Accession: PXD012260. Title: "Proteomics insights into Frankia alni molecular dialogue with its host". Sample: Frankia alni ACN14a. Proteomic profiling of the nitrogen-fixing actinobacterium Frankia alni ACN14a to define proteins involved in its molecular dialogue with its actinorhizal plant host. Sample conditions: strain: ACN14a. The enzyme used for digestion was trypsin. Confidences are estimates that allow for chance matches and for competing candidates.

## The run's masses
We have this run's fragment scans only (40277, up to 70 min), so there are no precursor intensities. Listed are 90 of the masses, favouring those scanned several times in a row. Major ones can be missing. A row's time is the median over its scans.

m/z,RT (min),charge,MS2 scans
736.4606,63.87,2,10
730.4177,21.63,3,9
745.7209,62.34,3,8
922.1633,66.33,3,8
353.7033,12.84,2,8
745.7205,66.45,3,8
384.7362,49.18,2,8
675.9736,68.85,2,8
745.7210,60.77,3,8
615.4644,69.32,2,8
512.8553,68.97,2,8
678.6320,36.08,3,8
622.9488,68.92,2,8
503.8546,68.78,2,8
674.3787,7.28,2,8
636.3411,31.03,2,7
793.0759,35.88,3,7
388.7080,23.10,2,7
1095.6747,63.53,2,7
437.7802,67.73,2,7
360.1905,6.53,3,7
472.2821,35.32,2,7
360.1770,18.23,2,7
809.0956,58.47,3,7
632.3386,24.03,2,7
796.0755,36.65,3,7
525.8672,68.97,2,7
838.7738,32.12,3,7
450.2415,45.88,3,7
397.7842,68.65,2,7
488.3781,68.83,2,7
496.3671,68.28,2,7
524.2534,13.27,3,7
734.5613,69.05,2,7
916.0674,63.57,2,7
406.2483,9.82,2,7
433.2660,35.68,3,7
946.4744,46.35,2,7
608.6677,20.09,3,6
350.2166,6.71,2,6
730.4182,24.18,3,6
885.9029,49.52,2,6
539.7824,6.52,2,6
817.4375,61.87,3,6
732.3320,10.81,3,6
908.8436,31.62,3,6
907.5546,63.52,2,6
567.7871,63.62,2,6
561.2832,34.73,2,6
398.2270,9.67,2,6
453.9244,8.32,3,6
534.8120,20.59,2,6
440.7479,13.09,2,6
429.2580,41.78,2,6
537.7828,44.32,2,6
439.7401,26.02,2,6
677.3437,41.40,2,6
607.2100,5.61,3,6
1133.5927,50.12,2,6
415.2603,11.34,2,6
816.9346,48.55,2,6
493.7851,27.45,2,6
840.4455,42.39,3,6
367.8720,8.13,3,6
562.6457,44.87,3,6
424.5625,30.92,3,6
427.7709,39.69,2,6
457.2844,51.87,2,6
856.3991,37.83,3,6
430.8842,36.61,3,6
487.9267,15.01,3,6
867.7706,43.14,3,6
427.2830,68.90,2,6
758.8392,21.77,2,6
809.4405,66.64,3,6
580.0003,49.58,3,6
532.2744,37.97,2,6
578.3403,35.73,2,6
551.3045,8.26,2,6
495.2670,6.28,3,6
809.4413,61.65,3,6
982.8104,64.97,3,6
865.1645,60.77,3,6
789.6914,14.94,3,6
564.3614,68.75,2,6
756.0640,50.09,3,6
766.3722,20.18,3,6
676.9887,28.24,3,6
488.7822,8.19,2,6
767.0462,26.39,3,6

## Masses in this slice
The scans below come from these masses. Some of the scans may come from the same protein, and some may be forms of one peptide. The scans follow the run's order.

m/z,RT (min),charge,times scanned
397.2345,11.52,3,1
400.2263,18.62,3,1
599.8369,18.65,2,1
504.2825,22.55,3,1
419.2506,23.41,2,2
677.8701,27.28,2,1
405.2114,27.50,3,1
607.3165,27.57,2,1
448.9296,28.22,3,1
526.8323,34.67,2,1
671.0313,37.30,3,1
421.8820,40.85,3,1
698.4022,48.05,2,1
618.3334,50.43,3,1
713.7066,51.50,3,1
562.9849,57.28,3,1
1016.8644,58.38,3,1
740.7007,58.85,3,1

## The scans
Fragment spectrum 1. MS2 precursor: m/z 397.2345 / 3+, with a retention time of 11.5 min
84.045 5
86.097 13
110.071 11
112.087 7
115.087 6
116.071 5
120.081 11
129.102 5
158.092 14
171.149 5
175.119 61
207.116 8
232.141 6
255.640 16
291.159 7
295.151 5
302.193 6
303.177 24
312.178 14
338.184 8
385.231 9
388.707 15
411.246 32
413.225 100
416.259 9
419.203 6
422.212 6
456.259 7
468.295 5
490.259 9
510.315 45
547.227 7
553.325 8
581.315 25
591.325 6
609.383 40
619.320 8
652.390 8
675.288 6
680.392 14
Best hit: RAGQPAVVVHR, 0.99
Protein: CinA-like protein (FRAAL5732, Q0RDV2)
Annotated peaks:
175.12: y1
312.18: y2
411.25: y3
510.32: y4
609.38: y5
413.23: b4
207.12: b4²⁺
255.64: b5²⁺
581.32: b6
291.16: b6²⁺
158.09: y1-NH3
295.15: y2-NH3
385.23: a4
84.05: Imm-Q-NH3
110.07: Imm-H
112.09: Imm-R-NH3

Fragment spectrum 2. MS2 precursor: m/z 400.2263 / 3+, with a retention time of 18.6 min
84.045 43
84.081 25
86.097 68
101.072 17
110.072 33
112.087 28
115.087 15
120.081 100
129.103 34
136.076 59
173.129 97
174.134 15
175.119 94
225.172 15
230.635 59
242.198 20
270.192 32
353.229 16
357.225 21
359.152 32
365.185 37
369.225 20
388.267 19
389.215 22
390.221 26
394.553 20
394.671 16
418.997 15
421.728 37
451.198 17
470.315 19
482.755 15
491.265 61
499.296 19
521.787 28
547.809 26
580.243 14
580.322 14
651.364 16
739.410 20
Best hit: SLRLPGDRER, 0.90
Protein: CinA-like protein (FRAAL5732, Q0RDV2)
Annotated peaks:
175.12: y1
230.64: y3²⁺
365.19: y6²⁺
421.73: y7²⁺
357.23: b3
739.41: b7
491.27: y8-NH3²⁺
547.81: y9-NH3²⁺
173.13: a2
394.55: precursor-NH3³⁺
242.20: int LR-CO
270.19: int LR
84.05: Imm-E-H2O
86.10: Imm-L/I
112.09: Imm-R-NH3
174.13: a2 M+1

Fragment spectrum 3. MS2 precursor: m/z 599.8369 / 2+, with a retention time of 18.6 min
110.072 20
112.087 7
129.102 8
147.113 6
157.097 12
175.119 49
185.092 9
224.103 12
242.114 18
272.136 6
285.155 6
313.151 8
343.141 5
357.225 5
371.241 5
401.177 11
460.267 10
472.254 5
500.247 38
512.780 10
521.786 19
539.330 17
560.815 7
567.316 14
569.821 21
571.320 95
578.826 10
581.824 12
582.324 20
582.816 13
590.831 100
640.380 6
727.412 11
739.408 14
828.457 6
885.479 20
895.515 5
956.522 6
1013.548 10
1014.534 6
The same neutral mass as scan 2, at another charge and at about the same time. The peaks in common include scan 2's b3, b7 and y1.
Best hit: SLRLPGDRER, 0.90
Protein: CinA-like protein (FRAAL5732, Q0RDV2)
Annotated peaks:
175.12: y1
460.27: y3
357.23: b3
739.41: b7
895.52: b8
512.78: b9²⁺
590.83: precursor-H2O²⁺
401.18: int DRE
112.09: Imm-R-NH3

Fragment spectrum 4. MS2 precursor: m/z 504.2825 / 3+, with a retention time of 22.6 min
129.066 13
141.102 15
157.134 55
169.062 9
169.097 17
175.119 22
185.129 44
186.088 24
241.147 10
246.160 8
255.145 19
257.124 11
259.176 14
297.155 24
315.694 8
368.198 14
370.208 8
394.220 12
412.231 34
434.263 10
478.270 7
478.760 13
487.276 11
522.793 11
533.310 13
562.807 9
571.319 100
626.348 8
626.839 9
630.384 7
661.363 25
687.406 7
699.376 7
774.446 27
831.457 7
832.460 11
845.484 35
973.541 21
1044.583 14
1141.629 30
Best hit: LAGQPAQALQETKR, 0.99
Protein: Enoyl-CoA hydratase (FRAAL5483, Q0REJ3)
Annotated peaks:
175.12: y1
661.36: y5
774.45: y6
845.48: y7
973.54: y8
487.28: y8²⁺
1044.58: y9
522.79: y9²⁺
1141.63: y10
571.32: y10²⁺
699.38: y13²⁺
185.13: b2
370.21: b4
478.27: y8-H2O²⁺
478.76: y8-NH3²⁺
562.81: y10-NH3²⁺
626.35: y11-H2O²⁺
626.84: y11-NH3²⁺
832.46: b9-H2O
157.13: a2
129.07: int AG
141.10: int PA-CO
169.10: int PA
186.09: int GQ
257.12: int AGQ
297.16: int QPA
Another precursor seems to contribute: RPGTPPAGSGPVSLSK (3+, m/z 503.28): b4 412.23, y4 434.26, y6 630.38, y7 687.41, y9 831.46

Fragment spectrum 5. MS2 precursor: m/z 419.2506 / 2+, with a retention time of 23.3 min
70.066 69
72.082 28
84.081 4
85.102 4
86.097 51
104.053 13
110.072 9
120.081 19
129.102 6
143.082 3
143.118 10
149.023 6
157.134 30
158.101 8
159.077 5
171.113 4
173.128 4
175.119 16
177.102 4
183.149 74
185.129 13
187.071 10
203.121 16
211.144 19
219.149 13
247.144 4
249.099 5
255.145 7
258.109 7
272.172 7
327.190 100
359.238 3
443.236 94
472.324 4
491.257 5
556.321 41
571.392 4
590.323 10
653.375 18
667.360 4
Best hit: LAPIGNPR, 0.99
Protein: CinA-like protein (FRAAL5732, Q0RDV2)
Annotated peaks:
175.12: y1
272.17: y2
443.24: y4
556.32: y5
653.38: y6
327.19: y6²⁺
185.13: b2
255.15: y2-NH3
157.13: a2
143.12: int IG-CO
171.11: int IG
183.15: int PI-CO
211.14: int PI
70.07: Imm-P
86.10: Imm-L/I

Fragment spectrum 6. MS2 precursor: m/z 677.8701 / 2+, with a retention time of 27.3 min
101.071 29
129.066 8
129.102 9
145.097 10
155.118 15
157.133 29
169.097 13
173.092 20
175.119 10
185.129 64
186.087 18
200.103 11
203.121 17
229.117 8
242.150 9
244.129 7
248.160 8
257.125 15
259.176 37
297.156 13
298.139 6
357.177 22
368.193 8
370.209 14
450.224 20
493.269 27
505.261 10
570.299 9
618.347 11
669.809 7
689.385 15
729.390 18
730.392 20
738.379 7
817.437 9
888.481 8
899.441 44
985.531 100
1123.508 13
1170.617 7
Against scan 4, this peptide measures about 156.10 Da lighter. Shared peaks include scan 4's b2 and b4. Moved by the same mass: that scan's y5 to 505.26 (y4 here), y6 to 618.35 (y5 here), y7 to 689.39 (y6 here), y8 to 817.44 (y7 here), y9 to 888.48 (y8 here).
Best hit: LAGQPAQALQETK, 0.99
Protein: Enoyl-CoA hydratase (FRAAL5483, Q0REJ3)
Annotated peaks:
248.16: y2
505.26: y4
618.35: y5
689.39: y6
817.44: y7
888.48: y8
985.53: y9
493.27: y9²⁺
1170.62: y11
185.13: b2
242.15: b3
370.21: b4
129.10: y1-H2O
157.13: a2
129.07: int AG
169.10: int PA
186.09: int GQ
200.10: int AQ
257.13: int AGQ
297.16: int QPA
368.19: int PAQA
101.07: Imm-Q

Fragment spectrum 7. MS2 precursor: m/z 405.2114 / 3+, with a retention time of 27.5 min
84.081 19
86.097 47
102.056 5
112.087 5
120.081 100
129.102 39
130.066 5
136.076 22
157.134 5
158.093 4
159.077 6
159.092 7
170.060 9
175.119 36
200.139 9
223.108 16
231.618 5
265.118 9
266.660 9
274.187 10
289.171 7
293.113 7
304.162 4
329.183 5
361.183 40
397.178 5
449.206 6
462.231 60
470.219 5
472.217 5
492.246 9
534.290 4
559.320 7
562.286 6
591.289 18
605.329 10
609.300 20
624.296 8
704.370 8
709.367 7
Best hit: AKEYLFTGER, 0.99
Protein: Enoyl-CoA hydratase (FRAAL5483, Q0REJ3)
Annotated peaks:
175.12: y1
304.16: y2
361.18: y3
462.23: y4
231.62: y4²⁺
609.30: y5
200.14: b2
329.18: b3
492.25: b4
605.33: b5
158.09: y1-NH3
223.11: y4-NH3²⁺
591.29: y5-H2O
704.37: y6-H2O
159.08: int TG
265.12: int EY-CO
293.11: int EY
534.29: int KEYL
84.08: Imm-K-NH3
86.10: Imm-L/I
102.06: Imm-E
112.09: Imm-R-NH3
120.08: Imm-F
136.08: Imm-Y

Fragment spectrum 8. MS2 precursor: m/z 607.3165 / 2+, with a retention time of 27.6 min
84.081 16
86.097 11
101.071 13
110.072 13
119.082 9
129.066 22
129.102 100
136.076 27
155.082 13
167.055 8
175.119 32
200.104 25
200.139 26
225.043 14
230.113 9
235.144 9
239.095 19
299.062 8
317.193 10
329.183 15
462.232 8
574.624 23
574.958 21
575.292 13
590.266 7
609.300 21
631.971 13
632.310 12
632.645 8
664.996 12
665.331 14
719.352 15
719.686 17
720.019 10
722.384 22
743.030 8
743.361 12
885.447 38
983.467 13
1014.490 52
Same neutral mass as scan 7, in a different charge state and at about the same time. Recurring here: that scan's b2, b3, y1, y4 and y5.
Best hit: AKEYLFTGER, 0.99
Protein: Enoyl-CoA hydratase (FRAAL5483, Q0REJ3)
Annotated peaks:
175.12: y1
462.23: y4
609.30: y5
722.38: y6
885.45: y7
1014.49: y8
200.14: b2
329.18: b3
84.08: Imm-K-NH3
86.10: Imm-L/I
136.08: Imm-Y

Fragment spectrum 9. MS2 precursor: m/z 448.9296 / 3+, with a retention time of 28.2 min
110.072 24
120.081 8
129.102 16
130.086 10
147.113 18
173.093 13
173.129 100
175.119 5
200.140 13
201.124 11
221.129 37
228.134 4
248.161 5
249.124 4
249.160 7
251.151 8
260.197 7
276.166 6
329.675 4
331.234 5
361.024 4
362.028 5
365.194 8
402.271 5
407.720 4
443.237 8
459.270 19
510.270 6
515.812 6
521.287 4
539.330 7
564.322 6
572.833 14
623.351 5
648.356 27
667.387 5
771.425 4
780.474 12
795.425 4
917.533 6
Best hit: SLNLHLQHAALK, 0.99
Protein: Enoyl-CoA hydratase (FRAAL5483, Q0REJ3)
Annotated peaks:
147.11: y1
260.20: y2
331.23: y3
402.27: y4
539.33: y5
667.39: y6
780.47: y7
917.53: y8
459.27: y8²⁺
515.81: y9²⁺
572.83: y10²⁺
201.12: b2
129.10: y1-H2O
130.09: y1-NH3
564.32: y10-NH3²⁺
173.13: a2
200.14: int LN-CO
228.13: int LN
251.15: int LH
365.19: int NLH
110.07: Imm-H

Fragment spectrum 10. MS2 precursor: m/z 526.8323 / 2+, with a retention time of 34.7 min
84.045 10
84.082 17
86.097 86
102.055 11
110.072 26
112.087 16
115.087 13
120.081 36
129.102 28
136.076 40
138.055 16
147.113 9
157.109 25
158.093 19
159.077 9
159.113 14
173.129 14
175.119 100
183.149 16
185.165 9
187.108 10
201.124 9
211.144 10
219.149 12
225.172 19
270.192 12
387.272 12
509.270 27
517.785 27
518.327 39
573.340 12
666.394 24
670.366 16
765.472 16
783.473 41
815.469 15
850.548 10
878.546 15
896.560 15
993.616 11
Best hit: RIPIGEVLR, 0.99
Protein: Enoyl-CoA hydratase/isomerase (FRAAL4854, Q0RG94)
Annotated peaks:
175.12: y1
387.27: y3
573.34: y5
783.47: y7
896.56: y8
270.19: b2
666.39: b6
878.55: b8
157.11: y1-H2O
158.09: y1-NH3
850.55: a8
183.15: int IP-CO
211.14: int IP
84.05: Imm-E-H2O
86.10: Imm-L/I
102.06: Imm-E
112.09: Imm-R-NH3

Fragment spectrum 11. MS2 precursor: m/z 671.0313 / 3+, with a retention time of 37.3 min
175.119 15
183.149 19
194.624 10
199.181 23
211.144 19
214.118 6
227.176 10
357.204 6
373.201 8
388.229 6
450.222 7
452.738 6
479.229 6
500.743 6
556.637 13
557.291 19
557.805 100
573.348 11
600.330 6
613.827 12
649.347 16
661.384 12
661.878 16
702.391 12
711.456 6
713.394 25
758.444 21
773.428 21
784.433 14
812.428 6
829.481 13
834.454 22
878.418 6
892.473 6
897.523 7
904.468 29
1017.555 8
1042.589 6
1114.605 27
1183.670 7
Best hit: ARDRAEAETLIAPVEAAAR as its M+1 isotope, 0.90
Protein: CinA-like protein (FRAAL5732, Q0RDV2)
Annotated peaks:
175.12: y1
388.23: y4
713.39: y7
357.20: y7²⁺
784.43: y8
897.52: y9
834.45: y16²⁺
556.64: y16³⁺
450.22: b8²⁺
500.74: b9²⁺
557.29: b10²⁺
613.83: b11²⁺
649.35: b12²⁺
214.12: int AAA

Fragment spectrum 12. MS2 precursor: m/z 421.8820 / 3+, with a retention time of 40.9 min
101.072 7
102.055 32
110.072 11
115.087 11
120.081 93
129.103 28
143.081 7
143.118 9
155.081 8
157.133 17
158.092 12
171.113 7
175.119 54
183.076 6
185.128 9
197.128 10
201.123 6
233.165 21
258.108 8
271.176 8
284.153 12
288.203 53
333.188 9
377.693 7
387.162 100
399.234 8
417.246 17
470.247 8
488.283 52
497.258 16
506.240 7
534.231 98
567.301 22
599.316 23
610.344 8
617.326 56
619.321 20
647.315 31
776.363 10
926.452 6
Best hit: RDDFLEAELR, 0.99
Protein: CinA-like protein (FRAAL5732, Q0RDV2)
Annotated peaks:
175.12: y1
288.20: y2
417.25: y3
488.28: y4
617.33: y5
387.16: b3
534.23: b4
647.32: b5
776.36: b6
158.09: y1-NH3
271.18: y2-NH3
399.23: y3-H2O
599.32: y5-H2O
506.24: a4
619.32: a5
102.06: Imm-E
120.08: Imm-F

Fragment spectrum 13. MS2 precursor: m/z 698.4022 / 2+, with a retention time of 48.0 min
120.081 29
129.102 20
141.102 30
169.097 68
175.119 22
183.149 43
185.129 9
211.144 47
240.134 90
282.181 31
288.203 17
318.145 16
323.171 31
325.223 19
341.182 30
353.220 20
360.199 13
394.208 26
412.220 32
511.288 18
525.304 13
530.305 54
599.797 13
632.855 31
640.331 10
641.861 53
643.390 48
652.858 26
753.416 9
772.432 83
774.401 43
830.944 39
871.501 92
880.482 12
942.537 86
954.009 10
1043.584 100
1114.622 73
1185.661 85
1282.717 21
Best hit: IPAATAVELGLANR, 0.99
Protein: Enoyl-CoA hydratase (FRAAL5483, Q0REJ3)
Annotated peaks:
175.12: y1
360.20: y3
530.31: y5
643.39: y6
772.43: y7
871.50: y8
942.54: y9
1043.58: y10
1114.62: y11
1185.66: y12
1282.72: y13
641.86: y13²⁺
211.14: b2
282.18: b3
353.22: b4
525.30: b6
753.42: b8
632.86: y13-H2O²⁺
183.15: a2
325.22: a4
141.10: int PA-CO
169.10: int PA
185.13: int LA
240.13: int PAA
341.18: int PAAT
412.22: int PAATA
511.29: int PAATAV

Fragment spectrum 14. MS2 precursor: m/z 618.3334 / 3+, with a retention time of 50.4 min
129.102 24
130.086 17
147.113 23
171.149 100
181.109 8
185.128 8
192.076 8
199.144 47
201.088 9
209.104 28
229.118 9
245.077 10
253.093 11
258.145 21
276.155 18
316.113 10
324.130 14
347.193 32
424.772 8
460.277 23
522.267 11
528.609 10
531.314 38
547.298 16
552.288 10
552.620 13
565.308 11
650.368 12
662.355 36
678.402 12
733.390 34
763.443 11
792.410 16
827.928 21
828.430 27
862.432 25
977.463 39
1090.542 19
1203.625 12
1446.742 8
Best hit: VVAHDKLLDEAMALAEK, 0.99
Protein: Enoyl-CoA hydratase (FRAAL5483, Q0REJ3)
Annotated peaks:
147.11: y1
276.16: y2
347.19: y3
460.28: y4
531.31: y5
662.36: y6
733.39: y7
862.43: y8
977.46: y9
1090.54: y10
1203.63: y11
1446.74: y13
792.41: y14²⁺
528.61: y14³⁺
827.93: y15²⁺
199.14: b2
522.27: b5
650.37: b6
763.44: b7
129.10: y1-H2O
130.09: y1-NH3
258.15: y2-H2O
552.29: b10-NH3²⁺
171.15: a2
181.11: int AH-CO
185.13: int AL
201.09: int EA
209.10: int AH
229.12: int LD
245.08: int DE
253.09: int HD
316.11: int DEA
324.13: int AHD
828.43: y15²⁺ M+1

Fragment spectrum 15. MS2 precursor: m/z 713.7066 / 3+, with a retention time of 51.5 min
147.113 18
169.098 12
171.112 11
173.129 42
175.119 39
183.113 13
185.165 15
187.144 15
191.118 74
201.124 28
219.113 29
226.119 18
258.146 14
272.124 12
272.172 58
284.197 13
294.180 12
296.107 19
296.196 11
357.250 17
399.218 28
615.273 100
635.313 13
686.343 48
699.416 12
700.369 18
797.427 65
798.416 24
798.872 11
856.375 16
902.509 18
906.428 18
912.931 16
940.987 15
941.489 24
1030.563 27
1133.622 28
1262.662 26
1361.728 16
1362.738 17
Best hit: AFSTGVDVVEGYDLAKEPLK as its M+1 isotope, 0.90
Protein: Enoyl-CoA hydratase/isomerase (FRAAL4854, Q0RG94)
Annotated peaks:
147.11: y1
357.25: y3
1133.62: y10
1262.66: y11
1361.73: y12
219.11: b2
191.12: a2
258.15: int TGV
272.12: int GVD
1362.74: y12 M+1

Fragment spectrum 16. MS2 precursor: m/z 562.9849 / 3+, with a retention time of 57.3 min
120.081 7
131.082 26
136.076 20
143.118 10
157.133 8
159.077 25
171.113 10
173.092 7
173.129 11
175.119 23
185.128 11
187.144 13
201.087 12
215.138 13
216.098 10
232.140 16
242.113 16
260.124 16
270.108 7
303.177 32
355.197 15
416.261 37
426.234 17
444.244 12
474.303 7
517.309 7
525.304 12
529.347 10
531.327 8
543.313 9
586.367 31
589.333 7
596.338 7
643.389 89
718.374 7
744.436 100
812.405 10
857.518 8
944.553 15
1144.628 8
Best hit: SATLAVAESITGGLLAGR, 0.99
Protein: CinA-like protein (FRAAL5732, Q0RDV2)
Annotated peaks:
175.12: y1
232.14: y2
303.18: y3
416.26: y4
529.35: y5
586.37: y6
643.39: y7
744.44: y8
857.52: y9
944.55: y10
1144.63: y12
159.08: b2
260.12: b3
444.24: b5
543.31: b6
242.11: b3-H2O
355.20: b4-H2O
426.23: b5-H2O
525.30: b6-H2O
596.34: b7-H2O
131.08: a2
143.12: int AV-CO
157.13: int LA-CO
171.11: int AV
173.09: int AT
185.13: int LA
187.14: int TL-CO
201.09: int AE
215.14: int TL
216.10: int TGG

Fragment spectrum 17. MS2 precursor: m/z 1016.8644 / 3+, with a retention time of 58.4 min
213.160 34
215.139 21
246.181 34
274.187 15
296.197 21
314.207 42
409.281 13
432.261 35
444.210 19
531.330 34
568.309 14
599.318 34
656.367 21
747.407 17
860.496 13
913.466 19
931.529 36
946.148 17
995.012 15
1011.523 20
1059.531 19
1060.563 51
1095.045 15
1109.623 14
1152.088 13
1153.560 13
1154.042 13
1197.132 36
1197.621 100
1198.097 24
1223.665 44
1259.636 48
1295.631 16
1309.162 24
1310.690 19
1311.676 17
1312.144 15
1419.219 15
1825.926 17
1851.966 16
Best hit: VITLNDPDKLNPMTDALHEALTDVWVK, 0.99
Protein: Enoyl-CoA hydratase (FRAAL5483, Q0REJ3)
Annotated peaks:
246.18: y2
432.26: y3
531.33: y4
747.41: y6
860.50: y7
931.53: y8
1060.56: y9
1197.62: y10
599.32: y10²⁺
1825.93: y16
913.47: y16²⁺
1197.13: y21²⁺
946.15: y25³⁺
213.16: b2
314.21: b3
656.37: b6
1109.62: b10
1223.67: b11
1851.97: b17
995.01: b18²⁺
1059.53: b19²⁺
1095.05: b20²⁺
1259.64: b23²⁺
1309.16: b24²⁺
296.20: b3-H2O
409.28: b4-H2O
215.14: int IT
444.21: int TLND
568.31: int PDKLN

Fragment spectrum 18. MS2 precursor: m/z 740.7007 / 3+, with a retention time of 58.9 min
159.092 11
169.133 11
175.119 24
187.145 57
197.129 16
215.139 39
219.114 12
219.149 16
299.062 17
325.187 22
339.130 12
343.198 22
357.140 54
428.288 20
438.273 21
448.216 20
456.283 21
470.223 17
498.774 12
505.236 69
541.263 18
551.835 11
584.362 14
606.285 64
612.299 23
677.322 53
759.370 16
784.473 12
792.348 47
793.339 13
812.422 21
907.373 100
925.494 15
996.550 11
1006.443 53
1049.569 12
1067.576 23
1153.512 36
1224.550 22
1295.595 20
Best hit: TLAGLPGSDIAAFVDDATGGSRE, 0.99
Protein: CinA-like protein (FRAAL5732, Q0RDV2)
Annotated peaks:
448.22: y4
505.24: y5
606.29: y6
677.32: y7
792.35: y8
907.37: y9
1006.44: y10
1153.51: y11
1224.55: y12
1295.60: y13
215.14: b2
343.20: b4
456.28: b5
812.42: b9
925.49: b10
1067.58: b12
197.13: b2-H2O
325.19: b4-H2O
438.27: b5-H2O
1049.57: b12-H2O
187.15: a2
428.29: a5
219.11: int AF
357.14: int PGSD
470.22: int PGSDI
541.26: int PGSDIA

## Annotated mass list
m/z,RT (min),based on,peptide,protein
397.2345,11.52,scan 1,RAGQPAVVVHR,CinA-like protein (Q0RDV2)
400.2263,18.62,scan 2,SLRLPGDRER,CinA-like protein (Q0RDV2)
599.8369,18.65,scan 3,SLRLPGDRER,CinA-like protein (Q0RDV2)
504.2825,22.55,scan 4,LAGQPAQALQETKR,Enoyl-CoA hydratase (Q0REJ3)
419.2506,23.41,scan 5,LAPIGNPR,CinA-like protein (Q0RDV2)
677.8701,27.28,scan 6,LAGQPAQALQETK,Enoyl-CoA hydratase (Q0REJ3)
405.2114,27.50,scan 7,AKEYLFTGER,Enoyl-CoA hydratase (Q0REJ3)
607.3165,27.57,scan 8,AKEYLFTGER,Enoyl-CoA hydratase (Q0REJ3)
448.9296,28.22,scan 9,SLNLHLQHAALK,Enoyl-CoA hydratase (Q0REJ3)
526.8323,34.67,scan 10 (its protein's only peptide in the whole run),RIPIGEVLR,Enoyl-CoA hydratase/isomerase (Q0RG94) (rests on one peptide)
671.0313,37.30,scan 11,ARDRAEAETLIAPVEAAAR as its M+1 isotope,CinA-like protein (Q0RDV2)
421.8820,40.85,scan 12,RDDFLEAELR,CinA-like protein (Q0RDV2)
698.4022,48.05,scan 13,IPAATAVELGLANR,Enoyl-CoA hydratase (Q0REJ3)
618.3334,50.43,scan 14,VVAHDKLLDEAMALAEK,Enoyl-CoA hydratase (Q0REJ3)
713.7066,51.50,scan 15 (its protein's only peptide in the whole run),AFSTGVDVVEGYDLAKEPLK as its M+1 isotope,Enoyl-CoA hydratase/isomerase (Q0RG94) (rests on one peptide)
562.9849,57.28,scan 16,SATLAVAESITGGLLAGR,CinA-like protein (Q0RDV2)
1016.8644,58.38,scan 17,VITLNDPDKLNPMTDALHEALTDVWVK,Enoyl-CoA hydratase (Q0REJ3)
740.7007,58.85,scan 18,TLAGLPGSDIAAFVDDATGGSRE,CinA-like protein (Q0RDV2)

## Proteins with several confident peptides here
- Scans 1, 2, 3, 5, 11, 12, 16 and 18: 7 peptides of CinA-like protein (FRAAL5732, Q0RDV2). These scans cover residues 91-100, 175-185, 208-215, 233-251, 278-295, 390-399 and 415-437 of its 437 residues.
- Scans 4, 6, 7, 8, 9, 13, 14 and 17: 7 peptides of Enoyl-CoA hydratase (FRAAL5483, Q0REJ3). These scans cover residues 19-45 and 162-228 of its 262 residues.
- Scans 10 and 15: 2 peptides of Enoyl-CoA hydratase/isomerase (FRAAL4854, Q0RG94). These scans cover residues 60-79 and 149-157 of its 254 residues.